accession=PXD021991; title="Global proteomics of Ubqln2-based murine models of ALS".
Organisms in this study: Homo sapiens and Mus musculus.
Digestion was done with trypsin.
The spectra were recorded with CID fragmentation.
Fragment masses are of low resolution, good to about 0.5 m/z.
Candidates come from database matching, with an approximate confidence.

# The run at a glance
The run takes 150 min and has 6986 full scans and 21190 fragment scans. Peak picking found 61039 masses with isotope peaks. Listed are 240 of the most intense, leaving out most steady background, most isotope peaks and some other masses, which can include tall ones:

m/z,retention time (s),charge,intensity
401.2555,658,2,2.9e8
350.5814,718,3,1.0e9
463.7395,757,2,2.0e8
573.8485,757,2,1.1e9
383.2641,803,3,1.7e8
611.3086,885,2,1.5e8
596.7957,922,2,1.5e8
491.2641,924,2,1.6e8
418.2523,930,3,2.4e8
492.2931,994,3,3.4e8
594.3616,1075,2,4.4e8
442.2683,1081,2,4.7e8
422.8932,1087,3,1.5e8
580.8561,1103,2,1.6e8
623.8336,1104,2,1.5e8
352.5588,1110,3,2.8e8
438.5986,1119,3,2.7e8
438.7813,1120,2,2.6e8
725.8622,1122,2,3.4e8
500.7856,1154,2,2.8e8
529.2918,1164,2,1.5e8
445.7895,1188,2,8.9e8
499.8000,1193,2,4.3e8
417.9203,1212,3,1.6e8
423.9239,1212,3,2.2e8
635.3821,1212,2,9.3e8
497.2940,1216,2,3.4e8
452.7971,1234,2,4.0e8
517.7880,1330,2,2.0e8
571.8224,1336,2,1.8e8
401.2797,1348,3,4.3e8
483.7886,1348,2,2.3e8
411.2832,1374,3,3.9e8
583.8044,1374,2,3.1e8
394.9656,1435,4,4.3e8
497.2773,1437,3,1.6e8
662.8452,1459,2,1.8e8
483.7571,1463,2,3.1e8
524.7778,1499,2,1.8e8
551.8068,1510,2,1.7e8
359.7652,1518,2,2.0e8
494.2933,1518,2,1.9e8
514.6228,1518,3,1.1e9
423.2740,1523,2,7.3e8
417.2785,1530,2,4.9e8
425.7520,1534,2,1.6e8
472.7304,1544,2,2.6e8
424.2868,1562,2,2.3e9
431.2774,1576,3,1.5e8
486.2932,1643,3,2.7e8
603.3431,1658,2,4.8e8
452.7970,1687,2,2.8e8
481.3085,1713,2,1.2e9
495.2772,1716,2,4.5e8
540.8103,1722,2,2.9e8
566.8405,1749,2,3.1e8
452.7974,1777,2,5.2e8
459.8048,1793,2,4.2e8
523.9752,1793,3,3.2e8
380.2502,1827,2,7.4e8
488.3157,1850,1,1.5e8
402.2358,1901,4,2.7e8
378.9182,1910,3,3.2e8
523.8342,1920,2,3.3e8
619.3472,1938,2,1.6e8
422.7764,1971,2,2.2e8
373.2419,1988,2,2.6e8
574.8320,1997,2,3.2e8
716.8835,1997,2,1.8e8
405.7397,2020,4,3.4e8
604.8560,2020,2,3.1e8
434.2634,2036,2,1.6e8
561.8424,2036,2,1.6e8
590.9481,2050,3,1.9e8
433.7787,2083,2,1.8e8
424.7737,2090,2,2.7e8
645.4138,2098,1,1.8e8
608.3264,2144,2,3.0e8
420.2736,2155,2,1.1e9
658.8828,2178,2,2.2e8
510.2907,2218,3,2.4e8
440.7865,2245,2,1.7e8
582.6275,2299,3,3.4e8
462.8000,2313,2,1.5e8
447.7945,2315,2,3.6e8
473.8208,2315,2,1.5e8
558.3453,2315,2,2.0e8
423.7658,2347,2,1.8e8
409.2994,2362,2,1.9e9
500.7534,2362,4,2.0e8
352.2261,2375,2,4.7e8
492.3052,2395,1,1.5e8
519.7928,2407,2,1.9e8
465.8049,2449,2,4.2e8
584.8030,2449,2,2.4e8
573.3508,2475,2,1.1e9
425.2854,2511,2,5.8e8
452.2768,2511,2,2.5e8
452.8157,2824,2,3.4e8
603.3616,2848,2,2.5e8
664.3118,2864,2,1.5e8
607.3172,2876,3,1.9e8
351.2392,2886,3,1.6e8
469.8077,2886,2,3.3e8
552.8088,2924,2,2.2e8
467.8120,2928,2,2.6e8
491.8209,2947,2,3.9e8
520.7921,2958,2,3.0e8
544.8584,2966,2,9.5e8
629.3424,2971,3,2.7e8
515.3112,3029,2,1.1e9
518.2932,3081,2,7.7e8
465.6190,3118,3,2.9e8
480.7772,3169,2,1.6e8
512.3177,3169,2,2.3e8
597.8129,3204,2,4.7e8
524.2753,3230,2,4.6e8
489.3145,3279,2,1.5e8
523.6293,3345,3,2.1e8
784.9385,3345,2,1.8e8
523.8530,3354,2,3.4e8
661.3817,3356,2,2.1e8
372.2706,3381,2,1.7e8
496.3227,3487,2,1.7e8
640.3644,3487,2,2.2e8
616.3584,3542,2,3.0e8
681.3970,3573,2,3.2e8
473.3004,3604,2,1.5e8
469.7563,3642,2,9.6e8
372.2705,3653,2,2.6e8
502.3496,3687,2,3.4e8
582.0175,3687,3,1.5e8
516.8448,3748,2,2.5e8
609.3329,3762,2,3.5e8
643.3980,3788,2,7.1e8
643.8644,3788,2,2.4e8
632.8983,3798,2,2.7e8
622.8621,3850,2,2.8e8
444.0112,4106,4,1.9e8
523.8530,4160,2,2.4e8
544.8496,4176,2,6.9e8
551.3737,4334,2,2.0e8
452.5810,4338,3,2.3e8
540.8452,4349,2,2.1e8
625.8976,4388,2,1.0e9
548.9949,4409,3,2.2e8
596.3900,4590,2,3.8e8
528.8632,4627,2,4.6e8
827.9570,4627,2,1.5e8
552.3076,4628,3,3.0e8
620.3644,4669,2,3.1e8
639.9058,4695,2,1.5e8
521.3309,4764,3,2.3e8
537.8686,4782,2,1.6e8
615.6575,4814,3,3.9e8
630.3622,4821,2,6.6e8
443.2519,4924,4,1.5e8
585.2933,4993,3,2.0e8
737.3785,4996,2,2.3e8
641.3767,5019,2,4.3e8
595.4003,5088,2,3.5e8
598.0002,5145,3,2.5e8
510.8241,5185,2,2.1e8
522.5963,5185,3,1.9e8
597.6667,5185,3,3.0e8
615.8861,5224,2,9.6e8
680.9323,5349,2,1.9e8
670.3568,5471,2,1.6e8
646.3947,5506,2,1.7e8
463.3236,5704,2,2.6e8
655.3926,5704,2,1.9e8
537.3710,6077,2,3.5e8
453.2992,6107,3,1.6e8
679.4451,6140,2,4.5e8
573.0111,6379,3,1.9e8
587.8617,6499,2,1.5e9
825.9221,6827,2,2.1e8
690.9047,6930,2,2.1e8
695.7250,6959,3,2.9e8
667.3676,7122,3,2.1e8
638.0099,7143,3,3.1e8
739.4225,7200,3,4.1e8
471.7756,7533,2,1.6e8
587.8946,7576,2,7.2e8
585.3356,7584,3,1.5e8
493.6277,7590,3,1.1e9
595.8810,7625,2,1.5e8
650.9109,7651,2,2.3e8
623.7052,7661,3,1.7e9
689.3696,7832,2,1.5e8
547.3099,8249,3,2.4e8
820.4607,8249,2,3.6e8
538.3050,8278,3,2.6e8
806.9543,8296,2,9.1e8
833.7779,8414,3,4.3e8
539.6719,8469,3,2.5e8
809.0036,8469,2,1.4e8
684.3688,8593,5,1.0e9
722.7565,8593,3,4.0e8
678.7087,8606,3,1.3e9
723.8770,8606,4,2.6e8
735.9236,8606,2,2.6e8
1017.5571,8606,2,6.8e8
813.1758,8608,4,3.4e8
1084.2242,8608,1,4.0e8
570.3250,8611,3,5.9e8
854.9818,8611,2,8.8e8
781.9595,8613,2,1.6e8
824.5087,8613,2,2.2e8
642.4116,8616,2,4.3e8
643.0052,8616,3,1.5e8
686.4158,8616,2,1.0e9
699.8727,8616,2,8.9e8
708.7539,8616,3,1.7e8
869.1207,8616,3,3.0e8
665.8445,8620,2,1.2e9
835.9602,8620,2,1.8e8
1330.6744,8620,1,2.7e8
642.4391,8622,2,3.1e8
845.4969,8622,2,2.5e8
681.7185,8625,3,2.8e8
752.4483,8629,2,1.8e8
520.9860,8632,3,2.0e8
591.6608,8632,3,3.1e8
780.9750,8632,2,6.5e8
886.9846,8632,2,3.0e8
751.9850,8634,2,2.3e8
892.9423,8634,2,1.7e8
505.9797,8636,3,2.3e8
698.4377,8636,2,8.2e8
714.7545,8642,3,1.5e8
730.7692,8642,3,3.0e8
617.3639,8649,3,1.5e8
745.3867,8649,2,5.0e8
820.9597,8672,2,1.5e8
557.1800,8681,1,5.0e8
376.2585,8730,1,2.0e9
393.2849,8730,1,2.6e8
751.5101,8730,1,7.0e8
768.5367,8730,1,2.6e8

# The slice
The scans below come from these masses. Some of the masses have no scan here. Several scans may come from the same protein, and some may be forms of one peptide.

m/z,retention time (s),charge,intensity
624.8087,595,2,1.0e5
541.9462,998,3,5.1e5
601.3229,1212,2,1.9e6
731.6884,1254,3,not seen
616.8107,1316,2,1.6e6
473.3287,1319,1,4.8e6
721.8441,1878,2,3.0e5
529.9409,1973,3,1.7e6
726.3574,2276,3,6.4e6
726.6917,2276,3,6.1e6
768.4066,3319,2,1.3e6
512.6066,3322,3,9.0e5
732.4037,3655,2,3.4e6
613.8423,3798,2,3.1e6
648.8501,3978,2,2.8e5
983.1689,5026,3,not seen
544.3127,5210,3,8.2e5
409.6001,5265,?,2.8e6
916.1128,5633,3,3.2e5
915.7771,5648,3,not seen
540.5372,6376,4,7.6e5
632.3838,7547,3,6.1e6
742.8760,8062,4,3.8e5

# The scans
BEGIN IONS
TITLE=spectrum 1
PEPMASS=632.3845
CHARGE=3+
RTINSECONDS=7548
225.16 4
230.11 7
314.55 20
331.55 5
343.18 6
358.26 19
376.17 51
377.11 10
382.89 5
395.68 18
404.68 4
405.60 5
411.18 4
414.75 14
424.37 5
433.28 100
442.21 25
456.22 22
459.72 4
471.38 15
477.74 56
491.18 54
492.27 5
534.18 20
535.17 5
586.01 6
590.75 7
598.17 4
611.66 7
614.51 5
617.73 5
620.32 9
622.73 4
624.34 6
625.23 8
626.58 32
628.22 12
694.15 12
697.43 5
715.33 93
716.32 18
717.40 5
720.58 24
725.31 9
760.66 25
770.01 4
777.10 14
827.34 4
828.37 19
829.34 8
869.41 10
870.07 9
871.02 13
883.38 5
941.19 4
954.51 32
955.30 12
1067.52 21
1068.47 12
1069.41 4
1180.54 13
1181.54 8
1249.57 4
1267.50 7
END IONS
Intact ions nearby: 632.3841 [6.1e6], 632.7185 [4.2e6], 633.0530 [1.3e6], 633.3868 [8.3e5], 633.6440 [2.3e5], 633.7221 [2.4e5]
Fragment assignments:
ion	m/z
y(1)	376.17
y(2)	491.18
y(3)	628.22
y(3)++	314.55
y(4)	715.33
y(4)++	358.26
y(5)	828.37
y(5)++	414.75
y(6)++	471.38
y(9)++	586.01
y(12)++	720.58
y(13)++	777.10
b(1)	343.18
b(2)	456.22
b(4)	624.34
b(5)	725.31
b(7)	883.38
b(7)++	442.21
b(8)	954.51
b(8)++	477.74
b(9)	1067.52
b(9)++	534.18
b(10)	1180.54
b(10)++	590.75
b(13)++	760.66
b(7)-H2O++	433.28
precursor-H2O+++	626.58
y(1) iso1	377.11
y(2) iso1	492.27
y(4) iso1	716.32
y(5) iso1	829.34
b(9) iso1	1068.47
b(10) iso1	1181.54
Proposed peptide: [TMT6plex]-LLPATTGALISHDK[TMT6plex]
Reliability: high

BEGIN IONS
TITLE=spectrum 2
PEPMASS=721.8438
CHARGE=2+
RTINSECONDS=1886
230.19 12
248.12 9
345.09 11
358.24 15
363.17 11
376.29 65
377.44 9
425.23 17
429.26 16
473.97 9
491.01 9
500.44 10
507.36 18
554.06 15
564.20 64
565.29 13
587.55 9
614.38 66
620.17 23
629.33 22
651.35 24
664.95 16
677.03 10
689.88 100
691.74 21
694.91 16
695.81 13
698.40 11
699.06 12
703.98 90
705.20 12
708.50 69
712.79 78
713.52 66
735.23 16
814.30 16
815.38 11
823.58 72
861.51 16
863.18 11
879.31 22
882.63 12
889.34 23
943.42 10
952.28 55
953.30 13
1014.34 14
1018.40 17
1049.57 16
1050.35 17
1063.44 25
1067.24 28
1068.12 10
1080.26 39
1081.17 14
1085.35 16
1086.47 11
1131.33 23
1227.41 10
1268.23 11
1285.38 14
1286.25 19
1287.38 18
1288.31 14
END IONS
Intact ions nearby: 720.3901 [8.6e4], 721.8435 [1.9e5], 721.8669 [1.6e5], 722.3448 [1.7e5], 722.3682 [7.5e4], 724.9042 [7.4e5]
Fragment assignments:
ion	m/z
y(1)	376.29
y(2)	507.36
y(3)	564.20
y(4)	651.35
y(5)	708.50
y(6)	823.58
y(7)	952.28
y(8)	1080.26
y(9)	1227.41
y(9)++	614.38
y(10)++	664.95
b(3)	363.17
b(4)	491.01
b(5)	620.17
b(6)	735.23
b(8)	879.31
b(10)	1067.24
y(1)-H2O	358.24
y(8)-NH3	1063.44
b(3)-H2O	345.09
b(10)-NH3	1050.35
precursor-H2O++	712.79
y(1) iso1	377.44
y(3) iso1	565.29
y(7) iso1	953.30
b(10) iso1	1068.12
y(8) iso1	1081.17
Proposed peptide: NTFQEDGSGMK[TMT6plex]
Reliability: high

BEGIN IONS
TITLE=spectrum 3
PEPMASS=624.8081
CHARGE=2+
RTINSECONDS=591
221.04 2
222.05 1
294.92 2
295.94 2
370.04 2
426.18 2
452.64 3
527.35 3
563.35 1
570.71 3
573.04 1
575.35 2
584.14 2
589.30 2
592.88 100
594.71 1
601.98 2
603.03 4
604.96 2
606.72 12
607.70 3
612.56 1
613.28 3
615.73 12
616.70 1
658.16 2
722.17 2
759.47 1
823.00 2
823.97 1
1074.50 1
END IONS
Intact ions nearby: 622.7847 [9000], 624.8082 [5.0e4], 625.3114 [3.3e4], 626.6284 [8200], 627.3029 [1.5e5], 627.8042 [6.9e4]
Fragment assignments:
ion	m/z
y(5)	527.35
b(3)	592.88
precursor-H2O++	615.73
Proposed peptide: [TMT6plex]-ESM[Oxidation]ETPPGR
Reliability: fairly high

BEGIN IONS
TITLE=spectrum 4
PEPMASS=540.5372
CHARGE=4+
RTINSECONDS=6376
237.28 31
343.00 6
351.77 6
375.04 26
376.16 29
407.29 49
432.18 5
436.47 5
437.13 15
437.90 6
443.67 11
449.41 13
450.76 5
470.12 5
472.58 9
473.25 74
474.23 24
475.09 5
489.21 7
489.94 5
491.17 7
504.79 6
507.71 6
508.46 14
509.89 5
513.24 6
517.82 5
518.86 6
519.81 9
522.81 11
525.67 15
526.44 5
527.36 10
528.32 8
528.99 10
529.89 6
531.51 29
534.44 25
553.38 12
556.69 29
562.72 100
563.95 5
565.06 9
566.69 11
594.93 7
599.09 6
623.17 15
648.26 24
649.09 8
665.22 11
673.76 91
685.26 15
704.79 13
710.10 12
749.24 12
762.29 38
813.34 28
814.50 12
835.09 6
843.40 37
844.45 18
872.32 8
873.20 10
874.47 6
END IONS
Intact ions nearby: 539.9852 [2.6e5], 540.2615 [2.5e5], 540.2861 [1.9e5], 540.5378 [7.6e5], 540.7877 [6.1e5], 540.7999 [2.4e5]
Fragment assignments:
ion	m/z
y(1)	376.16
y(2)	473.25
y(2)++	237.28
y(5)++	432.18
y(10)++	673.76
b(3)	685.26
b(4)	813.34
b(4)++	407.29
b(9)++	648.26
b(10)++	704.79
b(11)++	762.29
b(12)++	843.40
y(2) iso1	474.23
b(4) iso1	814.50
Proposed peptide: [TMT6plex]-YYEQPDNGVLNYPK[TMT6plex] isolated at M+1
Reliability: high

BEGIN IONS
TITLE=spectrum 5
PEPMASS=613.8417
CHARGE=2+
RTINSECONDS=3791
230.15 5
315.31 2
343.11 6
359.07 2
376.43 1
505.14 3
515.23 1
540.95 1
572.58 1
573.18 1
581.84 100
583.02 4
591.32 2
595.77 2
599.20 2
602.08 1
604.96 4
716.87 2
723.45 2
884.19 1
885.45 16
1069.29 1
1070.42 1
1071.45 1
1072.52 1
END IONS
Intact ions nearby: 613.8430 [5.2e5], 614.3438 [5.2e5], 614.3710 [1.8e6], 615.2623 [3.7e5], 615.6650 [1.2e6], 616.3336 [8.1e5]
Fragment assignments: nothing assigned
Proposed peptide: unknown

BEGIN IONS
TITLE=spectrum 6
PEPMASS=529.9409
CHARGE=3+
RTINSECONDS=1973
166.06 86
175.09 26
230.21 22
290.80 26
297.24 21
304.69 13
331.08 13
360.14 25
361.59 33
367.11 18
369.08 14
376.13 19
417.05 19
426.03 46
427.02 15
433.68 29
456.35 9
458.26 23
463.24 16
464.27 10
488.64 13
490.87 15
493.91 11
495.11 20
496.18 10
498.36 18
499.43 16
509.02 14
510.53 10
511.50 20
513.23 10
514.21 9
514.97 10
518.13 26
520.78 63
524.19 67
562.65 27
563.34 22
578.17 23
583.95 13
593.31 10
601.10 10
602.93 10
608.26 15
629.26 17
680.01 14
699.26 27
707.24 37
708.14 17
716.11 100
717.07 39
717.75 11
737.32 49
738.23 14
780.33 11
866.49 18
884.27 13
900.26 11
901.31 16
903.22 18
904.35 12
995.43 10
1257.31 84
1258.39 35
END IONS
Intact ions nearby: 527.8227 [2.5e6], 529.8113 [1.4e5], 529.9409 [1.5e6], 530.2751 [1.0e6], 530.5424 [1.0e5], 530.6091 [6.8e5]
Fragment assignments:
ion	m/z
y(1)	175.09
y(2)	331.08
y(2)++	166.06
y(4)	593.31
y(4)++	297.24
y(5)++	361.59
y(6)++	426.03
y(7)++	490.87
b(1)	367.11
b(2)	495.11
b(3)	608.26
b(3)++	304.69
b(4)	737.32
b(4)++	369.08
b(5)	866.49
b(5)++	433.68
b(6)	995.43
b(6)++	498.36
b(8)	1257.31
b(8)++	629.26
b(9)++	707.24
precursor-H2O+++	524.19
b(4) iso1	738.23
b(8) iso1	1258.39
Proposed peptide: [TMT6plex]-HQIEEEFDRR
Reliability: high

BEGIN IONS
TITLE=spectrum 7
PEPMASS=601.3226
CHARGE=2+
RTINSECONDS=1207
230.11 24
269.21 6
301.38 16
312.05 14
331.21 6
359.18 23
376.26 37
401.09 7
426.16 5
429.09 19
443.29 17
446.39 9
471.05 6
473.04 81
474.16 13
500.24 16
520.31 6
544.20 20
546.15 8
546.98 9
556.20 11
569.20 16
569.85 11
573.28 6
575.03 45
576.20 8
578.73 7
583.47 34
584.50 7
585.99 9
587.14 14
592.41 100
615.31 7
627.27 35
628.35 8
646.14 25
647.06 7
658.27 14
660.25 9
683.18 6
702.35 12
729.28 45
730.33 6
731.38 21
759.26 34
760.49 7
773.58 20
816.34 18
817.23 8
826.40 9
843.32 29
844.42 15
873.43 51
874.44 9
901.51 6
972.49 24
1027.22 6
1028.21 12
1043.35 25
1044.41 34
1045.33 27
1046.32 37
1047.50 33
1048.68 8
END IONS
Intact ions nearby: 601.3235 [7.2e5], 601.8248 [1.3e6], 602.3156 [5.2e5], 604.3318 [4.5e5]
Fragment assignments:
ion	m/z
y(5)	443.29
y(6)	556.20
y(7)	627.27
y(9)	843.32
b(1)	359.18
b(2)	446.39
b(3)	575.03
b(4)	646.14
b(5)	759.26
b(6)	816.34
b(7)	873.43
y(3)-NH3	312.05
y(5)-NH3	426.16
y(9)-NH3	826.40
a(1)	331.21
precursor-H2O++	592.41
b(3) iso1	576.20
b(4) iso1	647.06
b(6) iso1	817.23
y(9) iso1	844.42
b(7) iso1	874.44
Proposed peptide: [TMT6plex]-ESEALGGPGR
Reliability: high

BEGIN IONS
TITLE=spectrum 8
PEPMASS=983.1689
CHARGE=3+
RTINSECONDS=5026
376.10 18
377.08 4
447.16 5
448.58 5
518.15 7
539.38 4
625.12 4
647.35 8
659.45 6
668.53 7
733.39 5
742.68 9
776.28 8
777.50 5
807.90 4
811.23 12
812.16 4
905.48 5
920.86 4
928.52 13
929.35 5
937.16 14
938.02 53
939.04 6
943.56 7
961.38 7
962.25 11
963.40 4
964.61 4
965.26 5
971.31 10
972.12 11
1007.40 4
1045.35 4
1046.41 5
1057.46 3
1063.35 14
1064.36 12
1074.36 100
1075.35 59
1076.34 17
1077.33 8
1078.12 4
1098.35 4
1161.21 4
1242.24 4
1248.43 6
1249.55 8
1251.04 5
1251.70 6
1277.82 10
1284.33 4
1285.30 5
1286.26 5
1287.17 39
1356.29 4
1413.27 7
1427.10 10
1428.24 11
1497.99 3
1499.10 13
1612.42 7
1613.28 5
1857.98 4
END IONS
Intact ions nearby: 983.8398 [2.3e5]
Fragment assignments:
ion	m/z
y(1)	376.10
y(2)	447.16
y(3)	518.15
y(4)	647.35
y(5)	776.28
y(8)	1063.35
y(10)	1248.43
y(16)++	937.16
b(7)	961.38
b(8)	1074.36
b(12)++	742.68
b(17)++	971.31
y(8)-H2O	1045.35
y(16)-H2O++	928.52
b(8)-NH3	1057.46
b(17)-H2O++	962.25
b(23)-H2O++ or b(23)-NH3++	1277.82
y(1) iso1	377.08
y(8) iso1	1064.36
b(8) iso1	1075.35
Proposed peptide: [TMT6plex]-QAQSSTEIPLQAESGQGTEEEAAK[TMT6plex]
Reliability: high

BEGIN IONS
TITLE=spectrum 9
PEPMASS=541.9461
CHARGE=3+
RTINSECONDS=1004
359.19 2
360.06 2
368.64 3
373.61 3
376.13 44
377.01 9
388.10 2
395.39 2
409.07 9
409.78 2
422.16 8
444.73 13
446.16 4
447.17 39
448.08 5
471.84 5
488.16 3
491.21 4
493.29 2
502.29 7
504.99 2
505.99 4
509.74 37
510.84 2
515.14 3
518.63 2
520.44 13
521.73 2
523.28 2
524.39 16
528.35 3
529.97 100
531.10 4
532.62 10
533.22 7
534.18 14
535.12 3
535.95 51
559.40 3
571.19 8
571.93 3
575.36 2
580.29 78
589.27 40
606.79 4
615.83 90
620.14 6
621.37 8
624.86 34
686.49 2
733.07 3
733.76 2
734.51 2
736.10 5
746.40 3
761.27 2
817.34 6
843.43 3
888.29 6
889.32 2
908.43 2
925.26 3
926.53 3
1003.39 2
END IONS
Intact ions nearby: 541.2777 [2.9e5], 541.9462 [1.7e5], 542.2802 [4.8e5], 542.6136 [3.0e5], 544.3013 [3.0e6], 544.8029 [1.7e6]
Fragment assignments:
ion	m/z
y(1)	376.13
y(2)	447.17
y(3)	534.18
y(4)	621.37
b(2)	446.16
b(6)	817.34
b(6)++	409.07
b(7)	888.29
b(7)++	444.73
b(8)	1003.39
b(10)++	589.27
b(11)++	624.86
b(10)-H2O++	580.29
b(11)-H2O++	615.83
precursor-H2O+++	535.95
y(1) iso1	377.01
y(2) iso1	448.08
y(3) iso1	535.12
b(7) iso1	889.32
Proposed peptide: [TMT6plex]-SEANDAADSSAK[TMT6plex]
Reliability: high

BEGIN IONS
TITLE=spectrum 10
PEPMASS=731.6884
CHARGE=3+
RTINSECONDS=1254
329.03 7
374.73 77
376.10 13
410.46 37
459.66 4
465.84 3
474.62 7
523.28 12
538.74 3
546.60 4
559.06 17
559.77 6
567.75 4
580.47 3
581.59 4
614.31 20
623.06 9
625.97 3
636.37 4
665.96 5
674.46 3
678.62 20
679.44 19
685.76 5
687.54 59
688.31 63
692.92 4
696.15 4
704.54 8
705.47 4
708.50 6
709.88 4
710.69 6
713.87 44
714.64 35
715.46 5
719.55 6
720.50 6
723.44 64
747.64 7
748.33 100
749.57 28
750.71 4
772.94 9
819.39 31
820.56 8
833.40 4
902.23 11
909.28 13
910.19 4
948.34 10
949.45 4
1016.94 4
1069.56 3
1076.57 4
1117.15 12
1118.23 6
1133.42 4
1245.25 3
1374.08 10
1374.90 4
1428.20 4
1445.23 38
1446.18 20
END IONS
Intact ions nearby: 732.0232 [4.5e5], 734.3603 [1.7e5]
Fragment assignments:
ion	m/z
y(1)	376.10
y(2)	523.28
y(4)	748.33
y(4)++	374.73
y(5)	819.39
y(5)++	410.46
y(6)	948.34
y(6)++	474.62
y(7)	1076.57
y(7)++	538.74
y(10)++	710.69
b(6)	902.23
b(8)	1117.15
b(8)++	559.06
b(9)	1245.25
b(9)++	623.06
b(10)++	687.54
b(11)	1445.23
b(11)++	723.44
b(14)++	909.28
b(9)-H2O++	614.31
b(10)-H2O++	678.62
y(5) iso1	820.56
y(6) iso1	949.45
b(8) iso1	1118.23
b(11) iso1	1446.18
Proposed peptide: [TMT6plex]-GQNDEENTQEAPQM[Oxidation]K[TMT6plex]
Reliability: high

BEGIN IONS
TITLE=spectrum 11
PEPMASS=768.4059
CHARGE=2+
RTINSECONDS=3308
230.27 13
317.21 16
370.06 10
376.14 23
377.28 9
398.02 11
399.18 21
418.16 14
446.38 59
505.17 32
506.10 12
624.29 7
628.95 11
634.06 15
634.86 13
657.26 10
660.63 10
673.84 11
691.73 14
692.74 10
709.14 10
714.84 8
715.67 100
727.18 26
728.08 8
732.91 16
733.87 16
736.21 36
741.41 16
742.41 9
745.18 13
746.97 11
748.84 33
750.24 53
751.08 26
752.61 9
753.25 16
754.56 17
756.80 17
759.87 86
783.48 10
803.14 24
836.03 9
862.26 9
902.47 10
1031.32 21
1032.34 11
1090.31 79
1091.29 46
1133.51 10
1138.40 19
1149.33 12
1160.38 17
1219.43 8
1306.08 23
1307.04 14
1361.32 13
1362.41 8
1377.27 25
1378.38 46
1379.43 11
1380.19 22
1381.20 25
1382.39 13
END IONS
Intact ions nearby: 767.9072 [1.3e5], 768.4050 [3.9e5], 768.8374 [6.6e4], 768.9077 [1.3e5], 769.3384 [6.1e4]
Fragment assignments:
ion	m/z
y(1)	376.14
y(2)	505.17
y(3)	634.06
y(5)	862.26
y(7)	1090.31
y(8)	1219.43
b(1)	317.21
b(2)	446.38
b(5)	803.14
b(6)	902.47
b(7)	1031.32
b(8)	1160.38
a(2)	418.16
y(2) iso1	506.10
b(7) iso1	1032.34
y(7) iso1	1091.29
Proposed peptide: [TMT6plex]-SEPMEVEEK[TMT6plex]
Reliability: high

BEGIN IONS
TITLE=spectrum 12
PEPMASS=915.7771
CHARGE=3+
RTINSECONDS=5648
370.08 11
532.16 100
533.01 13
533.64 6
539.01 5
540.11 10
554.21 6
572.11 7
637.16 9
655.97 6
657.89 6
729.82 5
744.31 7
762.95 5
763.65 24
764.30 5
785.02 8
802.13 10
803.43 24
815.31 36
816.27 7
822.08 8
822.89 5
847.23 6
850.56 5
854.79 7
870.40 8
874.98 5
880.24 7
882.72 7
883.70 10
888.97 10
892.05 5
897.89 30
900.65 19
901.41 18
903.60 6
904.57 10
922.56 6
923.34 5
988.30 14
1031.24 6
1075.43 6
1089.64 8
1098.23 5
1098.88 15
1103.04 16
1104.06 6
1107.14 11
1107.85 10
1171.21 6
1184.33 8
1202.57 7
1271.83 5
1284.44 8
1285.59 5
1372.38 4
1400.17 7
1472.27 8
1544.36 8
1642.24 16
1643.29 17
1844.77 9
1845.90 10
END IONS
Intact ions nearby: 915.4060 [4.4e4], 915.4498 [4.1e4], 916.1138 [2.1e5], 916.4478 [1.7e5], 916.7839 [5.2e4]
Fragment assignments:
ion	m/z
y(4)	532.16
y(8)	901.41
y(9)	988.30
y(11)	1202.57
y(12)++	637.16
y(17)++	888.97
b(3)	572.11
b(5)	744.31
b(6)	815.31
b(11)	1284.44
b(15)++	822.08
b(17)	1844.77
b(21)++	1107.85
b(3)-H2O	554.21
b(16)-H2O++	870.40
b(21)-H2O++ or b(21)-NH3++	1098.88
y(4) iso1	533.01
b(6) iso1	816.27
b(11) iso1	1285.59
b(17) iso1	1845.90
Proposed peptide: [TMT6plex]-NVEGDAPGSDLSTAVDSPGSQPPYR
Reliability: high

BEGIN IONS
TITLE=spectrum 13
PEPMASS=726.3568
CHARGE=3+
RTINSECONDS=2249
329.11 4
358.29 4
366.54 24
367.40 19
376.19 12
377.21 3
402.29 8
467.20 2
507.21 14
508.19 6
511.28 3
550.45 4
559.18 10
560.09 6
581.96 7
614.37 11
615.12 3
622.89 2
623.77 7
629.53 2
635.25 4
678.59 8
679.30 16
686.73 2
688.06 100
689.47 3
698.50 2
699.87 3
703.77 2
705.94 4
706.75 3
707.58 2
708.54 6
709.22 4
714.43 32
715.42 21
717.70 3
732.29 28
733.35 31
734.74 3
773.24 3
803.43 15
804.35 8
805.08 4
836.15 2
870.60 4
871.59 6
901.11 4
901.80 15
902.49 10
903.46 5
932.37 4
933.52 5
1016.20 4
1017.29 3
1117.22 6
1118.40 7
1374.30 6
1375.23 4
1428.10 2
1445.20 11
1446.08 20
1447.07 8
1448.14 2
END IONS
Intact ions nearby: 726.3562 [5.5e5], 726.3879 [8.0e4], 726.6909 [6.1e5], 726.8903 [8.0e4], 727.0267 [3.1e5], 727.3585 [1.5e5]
Against scan 10, the neutral mass is about 15.99 Da lighter. Recurring here: that scan's b(6), b(8)++ and y(1). Shifted by that mass, divided by the ion's charge: that scan's y(2) to 507.21, y(4) to 732.29, y(4)++ to 366.54, y(5) to 803.43, y(5)++ to 402.29.
Fragment assignments:
ion	m/z
y(1)	376.19
y(2)	507.21
y(3)	635.25
y(4)	732.29
y(4)++	366.54
y(5)	803.43
y(5)++	402.29
y(6)	932.37
b(5)	773.24
b(6)	902.49
b(8)++	559.18
b(10)++	688.06
b(14)++	901.80
b(3)-H2O	511.28
b(9)-H2O++	614.37
y(4)-H2O or b(11)-H2O++	714.43
y(1) iso1	377.21
y(2) iso1	508.19
y(5) iso1	804.35
b(6) iso1	903.46
Proposed peptide: [TMT6plex]-GQNDEENTQEAPQMK[TMT6plex]
Reliability: high

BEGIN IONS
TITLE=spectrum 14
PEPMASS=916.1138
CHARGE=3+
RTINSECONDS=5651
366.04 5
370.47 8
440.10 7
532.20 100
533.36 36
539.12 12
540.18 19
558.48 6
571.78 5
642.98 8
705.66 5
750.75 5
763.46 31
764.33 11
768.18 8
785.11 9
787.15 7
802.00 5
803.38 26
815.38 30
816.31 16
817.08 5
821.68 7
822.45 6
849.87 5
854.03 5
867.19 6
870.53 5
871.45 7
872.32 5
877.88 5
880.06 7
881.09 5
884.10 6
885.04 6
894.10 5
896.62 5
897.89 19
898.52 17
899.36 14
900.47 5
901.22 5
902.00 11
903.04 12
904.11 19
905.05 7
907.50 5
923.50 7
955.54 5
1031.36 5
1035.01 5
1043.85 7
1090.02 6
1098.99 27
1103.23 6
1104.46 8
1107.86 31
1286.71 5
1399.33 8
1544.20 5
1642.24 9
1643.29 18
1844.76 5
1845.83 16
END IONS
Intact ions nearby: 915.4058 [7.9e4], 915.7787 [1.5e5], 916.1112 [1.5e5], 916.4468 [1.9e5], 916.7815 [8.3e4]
Fragment assignments:
ion	m/z
y(4)	532.20
b(6)	815.38
b(17)	1844.76
b(21)++	1107.86
b(14)-H2O++	763.46
b(16)-H2O++	870.53
b(21)-H2O++ or b(21)-NH3++	1098.99
y(4) iso1	533.36
b(6) iso1	816.31
Proposed peptide: [TMT6plex]-NVEGDAPGSDLSTAVDSPGSQPPYR isolated at M+1
Reliability: very low
Other candidates: [TMT6plex]-N[Deamidated]VEGDAPGSDLSTAVDSPGSQPPYR (very low)
The extra dalton could be deamidation or an isotope peak.

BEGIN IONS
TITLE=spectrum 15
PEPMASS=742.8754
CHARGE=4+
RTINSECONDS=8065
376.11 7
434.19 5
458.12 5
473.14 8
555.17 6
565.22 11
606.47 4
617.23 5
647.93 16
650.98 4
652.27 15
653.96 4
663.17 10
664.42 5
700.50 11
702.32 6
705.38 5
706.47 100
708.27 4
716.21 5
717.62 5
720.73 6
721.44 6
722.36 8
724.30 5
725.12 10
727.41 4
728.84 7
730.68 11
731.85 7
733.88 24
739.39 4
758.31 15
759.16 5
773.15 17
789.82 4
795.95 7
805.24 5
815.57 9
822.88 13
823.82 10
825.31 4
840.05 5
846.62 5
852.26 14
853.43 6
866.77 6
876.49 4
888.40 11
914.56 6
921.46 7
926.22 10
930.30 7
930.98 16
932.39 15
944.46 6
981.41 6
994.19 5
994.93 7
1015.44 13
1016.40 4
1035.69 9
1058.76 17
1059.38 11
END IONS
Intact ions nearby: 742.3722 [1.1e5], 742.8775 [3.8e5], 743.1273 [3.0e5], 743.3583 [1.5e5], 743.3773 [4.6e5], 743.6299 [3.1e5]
Fragment assignments:
ion	m/z
y(3)	434.19
y(4)	565.22
y(5)	652.27
y(6)	739.39
y(7)	852.26
y(8)	981.41
y(11)++	663.17
y(12)++	727.41
b(11)++	758.31
b(12)++	822.88
b(14)++	930.98
b(16)++	1059.38
b(16)+++	706.47
y(6)-NH3	722.36
y(17)-H2O++	1035.69
y(7) iso1	853.43
Proposed peptide: [TMT6plex]-AQLEPLQQHLQESQQEISSMQMR
Reliability: high

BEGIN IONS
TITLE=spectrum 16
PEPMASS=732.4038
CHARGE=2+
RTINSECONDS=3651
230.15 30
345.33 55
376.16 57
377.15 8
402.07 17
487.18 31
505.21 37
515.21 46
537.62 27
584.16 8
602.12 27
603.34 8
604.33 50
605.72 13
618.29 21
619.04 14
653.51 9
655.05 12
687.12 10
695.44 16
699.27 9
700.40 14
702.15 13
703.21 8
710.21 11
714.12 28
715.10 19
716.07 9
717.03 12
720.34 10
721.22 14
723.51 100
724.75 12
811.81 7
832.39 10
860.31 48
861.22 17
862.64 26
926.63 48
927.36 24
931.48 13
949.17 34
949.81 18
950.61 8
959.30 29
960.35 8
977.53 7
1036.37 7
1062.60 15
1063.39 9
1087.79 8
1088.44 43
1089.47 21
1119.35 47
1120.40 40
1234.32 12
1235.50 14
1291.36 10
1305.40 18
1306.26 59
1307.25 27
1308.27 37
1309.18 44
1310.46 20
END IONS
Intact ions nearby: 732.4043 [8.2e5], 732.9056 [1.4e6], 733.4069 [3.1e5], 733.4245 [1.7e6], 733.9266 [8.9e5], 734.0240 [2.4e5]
Fragment assignments:
ion	m/z
y(1)	376.16
y(2)	505.21
y(3)	604.33
y(6)	949.17
y(7)	1062.60
y(8)	1119.35
b(1)	345.33
b(2)	402.07
b(3)	515.21
b(4)	602.12
b(6)	860.31
b(7)	959.30
b(8)	1088.44
b(4)-H2O	584.16
a(3)	487.18
y(6)-H2O or a(7)	931.48
precursor-H2O++	723.51
y(1) iso1	377.15
b(6) iso1	861.22
b(7) iso1	960.35
b(8) iso1	1089.47
y(8) iso1	1120.40
Proposed peptide: [TMT6plex]-DGLSEEVEK[TMT6plex]
Reliability: high

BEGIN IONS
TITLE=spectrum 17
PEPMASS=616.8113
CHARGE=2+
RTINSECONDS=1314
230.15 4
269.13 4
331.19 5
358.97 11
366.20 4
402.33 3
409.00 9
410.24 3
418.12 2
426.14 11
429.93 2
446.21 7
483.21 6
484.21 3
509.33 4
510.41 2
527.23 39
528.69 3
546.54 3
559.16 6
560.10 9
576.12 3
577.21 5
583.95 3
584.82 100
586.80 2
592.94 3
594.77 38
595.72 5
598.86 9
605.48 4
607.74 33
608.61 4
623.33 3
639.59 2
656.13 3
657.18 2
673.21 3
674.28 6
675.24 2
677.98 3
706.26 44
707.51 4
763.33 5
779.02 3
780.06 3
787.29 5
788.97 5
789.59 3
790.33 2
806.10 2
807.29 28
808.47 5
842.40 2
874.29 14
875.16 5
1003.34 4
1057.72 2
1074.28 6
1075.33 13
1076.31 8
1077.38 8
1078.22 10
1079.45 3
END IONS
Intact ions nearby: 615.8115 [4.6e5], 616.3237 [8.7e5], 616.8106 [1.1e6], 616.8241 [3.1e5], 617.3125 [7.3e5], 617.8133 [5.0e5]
Fragment assignments:
ion	m/z
y(4)	426.14
y(5)	527.23
y(7)	787.29
y(8)	874.29
b(1)	358.97
b(2)	446.21
b(3)	577.21
b(4)	706.26
b(5)	807.29
b(3)-H2O	559.16
a(1)	331.19
a(2)	418.12
precursor-H2O++	607.74
b(5) iso1	808.47
y(8) iso1	875.16
Proposed peptide: [TMT6plex]-ESMETPPGR
Reliability: high

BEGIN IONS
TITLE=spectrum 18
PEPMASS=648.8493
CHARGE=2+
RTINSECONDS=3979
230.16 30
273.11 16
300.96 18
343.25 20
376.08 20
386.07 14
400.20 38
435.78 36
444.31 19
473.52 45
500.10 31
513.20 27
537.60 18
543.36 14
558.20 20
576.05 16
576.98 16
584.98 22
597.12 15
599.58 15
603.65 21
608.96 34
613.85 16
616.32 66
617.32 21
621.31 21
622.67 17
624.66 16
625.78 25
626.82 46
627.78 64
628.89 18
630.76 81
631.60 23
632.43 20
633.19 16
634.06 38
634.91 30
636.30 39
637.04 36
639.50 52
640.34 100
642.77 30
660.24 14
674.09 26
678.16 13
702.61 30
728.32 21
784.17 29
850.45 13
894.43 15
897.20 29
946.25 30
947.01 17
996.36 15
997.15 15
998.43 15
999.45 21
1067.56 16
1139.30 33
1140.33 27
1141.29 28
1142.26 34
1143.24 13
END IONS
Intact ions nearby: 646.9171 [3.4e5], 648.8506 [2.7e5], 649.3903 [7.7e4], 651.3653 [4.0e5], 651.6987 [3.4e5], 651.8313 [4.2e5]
Fragment assignments:
ion	m/z
y(4)	376.08
y(6)	637.04
y(7)	784.17
y(8)	897.20
y(9)	996.36
b(1)	300.96
b(2)	400.20
b(3)	513.20
b(4)	660.24
a(1)	273.11
precursor-H2O++	639.50
Proposed peptide: [TMT6plex]-AVIFTC[Carbamidomethyl]GGSR
Reliability: fairly high

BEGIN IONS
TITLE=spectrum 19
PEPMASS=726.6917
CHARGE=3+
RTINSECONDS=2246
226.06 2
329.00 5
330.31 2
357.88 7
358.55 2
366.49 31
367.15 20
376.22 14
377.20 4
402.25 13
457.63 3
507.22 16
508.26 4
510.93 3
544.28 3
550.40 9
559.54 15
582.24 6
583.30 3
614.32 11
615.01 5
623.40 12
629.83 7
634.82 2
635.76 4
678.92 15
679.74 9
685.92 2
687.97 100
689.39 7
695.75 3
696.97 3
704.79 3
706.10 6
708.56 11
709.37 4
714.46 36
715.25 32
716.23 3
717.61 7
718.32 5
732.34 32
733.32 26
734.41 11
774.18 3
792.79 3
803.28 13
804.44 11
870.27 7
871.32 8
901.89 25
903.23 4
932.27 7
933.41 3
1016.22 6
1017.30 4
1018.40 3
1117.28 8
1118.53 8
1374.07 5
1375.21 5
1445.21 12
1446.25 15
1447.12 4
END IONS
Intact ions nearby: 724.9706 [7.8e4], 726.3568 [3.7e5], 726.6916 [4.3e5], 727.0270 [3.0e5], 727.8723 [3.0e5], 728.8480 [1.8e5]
Fragment assignments:
ion	m/z
y(1)	376.22
y(2)	507.22
y(4)	732.34
y(4)++	366.49
y(5)	803.28
y(5)++	402.25
b(7)	1016.22
b(8)	1117.28
b(8)++	559.54
b(9)++	623.40
b(10)++	687.97
b(14)++	901.89
b(8)-H2O++	550.40
b(9)-H2O++	614.32
b(10)-H2O++	678.92
b(11)-H2O++ or y(4)-H2O	714.46
y(1) iso1	377.20
y(2) iso1	508.26
b(7) iso1	1017.30
Proposed peptide: [TMT6plex]-GQNDEENTQEAPQMK[TMT6plex] isolated at M+1
Reliability: fairly high
Other candidates: [TMT6plex]-GQN[Deamidated]DEENTQEAPQMK[TMT6plex] (very low)
The extra dalton could be deamidation or an isotope peak.

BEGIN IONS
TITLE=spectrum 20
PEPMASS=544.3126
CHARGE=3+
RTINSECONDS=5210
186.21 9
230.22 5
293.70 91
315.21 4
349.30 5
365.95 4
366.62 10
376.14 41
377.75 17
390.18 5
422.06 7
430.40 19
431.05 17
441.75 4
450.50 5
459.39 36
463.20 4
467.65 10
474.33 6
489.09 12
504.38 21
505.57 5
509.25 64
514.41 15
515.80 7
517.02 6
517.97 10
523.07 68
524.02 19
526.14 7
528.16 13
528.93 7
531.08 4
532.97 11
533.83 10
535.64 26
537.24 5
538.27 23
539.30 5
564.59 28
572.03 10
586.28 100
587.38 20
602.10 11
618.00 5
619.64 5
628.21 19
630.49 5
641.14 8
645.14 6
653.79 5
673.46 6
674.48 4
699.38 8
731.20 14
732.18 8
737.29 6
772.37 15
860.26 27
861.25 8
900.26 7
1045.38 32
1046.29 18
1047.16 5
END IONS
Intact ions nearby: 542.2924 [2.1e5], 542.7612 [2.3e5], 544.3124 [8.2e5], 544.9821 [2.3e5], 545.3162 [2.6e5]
Fragment assignments:
ion	m/z
y(1)	376.14
y(2)	489.09
y(3)	586.28
y(3)++	293.70
b(3)	602.10
b(4)	731.20
b(5)	860.26
b(5)++	431.05
b(6)++	459.39
b(7)	1045.38
b(7)++	523.07
b(8)++	572.03
b(9)++	628.21
precursor-H2O+++	538.27
y(3) iso1	587.38
b(4) iso1	732.18
b(5) iso1	861.25
b(7) iso1	1046.29
Proposed peptide: [TMT6plex]-IMQEEGQPLK[TMT6plex]
Reliability: high

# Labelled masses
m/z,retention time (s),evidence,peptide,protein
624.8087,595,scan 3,[TMT6plex]-ESM[Oxidation]ETPPGR,Camsap2
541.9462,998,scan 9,[TMT6plex]-SEANDAADSSAK[TMT6plex],Casc3
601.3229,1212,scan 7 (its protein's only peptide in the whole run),[TMT6plex]-ESEALGGPGR,Ercc4 (rests on one peptide)
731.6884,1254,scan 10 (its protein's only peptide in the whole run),[TMT6plex]-GQNDEENTQEAPQM[Oxidation]K[TMT6plex],Macrod2 (rests on one peptide)
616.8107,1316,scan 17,[TMT6plex]-ESMETPPGR,Camsap2
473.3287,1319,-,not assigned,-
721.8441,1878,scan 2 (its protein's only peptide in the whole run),NTFQEDGSGMK[TMT6plex],Samd4b (rests on one peptide)
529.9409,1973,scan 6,[TMT6plex]-HQIEEEFDRR,Htt
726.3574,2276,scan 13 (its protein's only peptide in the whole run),[TMT6plex]-GQNDEENTQEAPQMK[TMT6plex],Macrod2 (rests on one peptide)
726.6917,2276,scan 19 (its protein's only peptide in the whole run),[TMT6plex]-GQNDEENTQEAPQMK[TMT6plex] isolated at M+1,Macrod2 (rests on one peptide)
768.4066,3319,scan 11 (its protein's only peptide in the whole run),[TMT6plex]-SEPMEVEEK[TMT6plex],Crebbp (rests on one peptide)
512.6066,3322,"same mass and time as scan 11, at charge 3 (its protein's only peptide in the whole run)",[TMT6plex]-SEPMEVEEK[TMT6plex],Crebbp (rests on one peptide)
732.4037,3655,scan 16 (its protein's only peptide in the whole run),[TMT6plex]-DGLSEEVEK[TMT6plex],Xk (rests on one peptide)
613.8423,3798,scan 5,not assigned,-
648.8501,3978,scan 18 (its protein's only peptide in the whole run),[TMT6plex]-AVIFTC[Carbamidomethyl]GGSR,Rln3 (rests on one peptide)
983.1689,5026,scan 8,[TMT6plex]-QAQSSTEIPLQAESGQGTEEEAAK[TMT6plex],Akap12
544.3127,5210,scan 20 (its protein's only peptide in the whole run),[TMT6plex]-IMQEEGQPLK[TMT6plex],Ccdc47 (rests on one peptide)
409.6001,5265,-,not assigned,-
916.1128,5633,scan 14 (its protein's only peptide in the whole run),[TMT6plex]-NVEGDAPGSDLSTAVDSPGSQPPYR isolated at M+1 (only a guess),"Iqsec2, if the peptide is right (rests on one peptide)"
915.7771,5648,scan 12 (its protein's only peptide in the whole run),[TMT6plex]-NVEGDAPGSDLSTAVDSPGSQPPYR,Iqsec2 (rests on one peptide)
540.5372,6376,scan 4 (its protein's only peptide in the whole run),[TMT6plex]-YYEQPDNGVLNYPK[TMT6plex] isolated at M+1,Atp1b2 (rests on one peptide)
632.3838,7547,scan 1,[TMT6plex]-LLPATTGALISHDK[TMT6plex],Htt
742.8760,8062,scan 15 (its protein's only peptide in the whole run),[TMT6plex]-AQLEPLQQHLQESQQEISSMQMR,Eps15 (rests on one peptide)

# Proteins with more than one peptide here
- Scans 1 and 6: 2 peptides of Huntingtin (Htt, P42859). These scans cover residues 2560-2573 and 3078-3087 of its 3119 residues.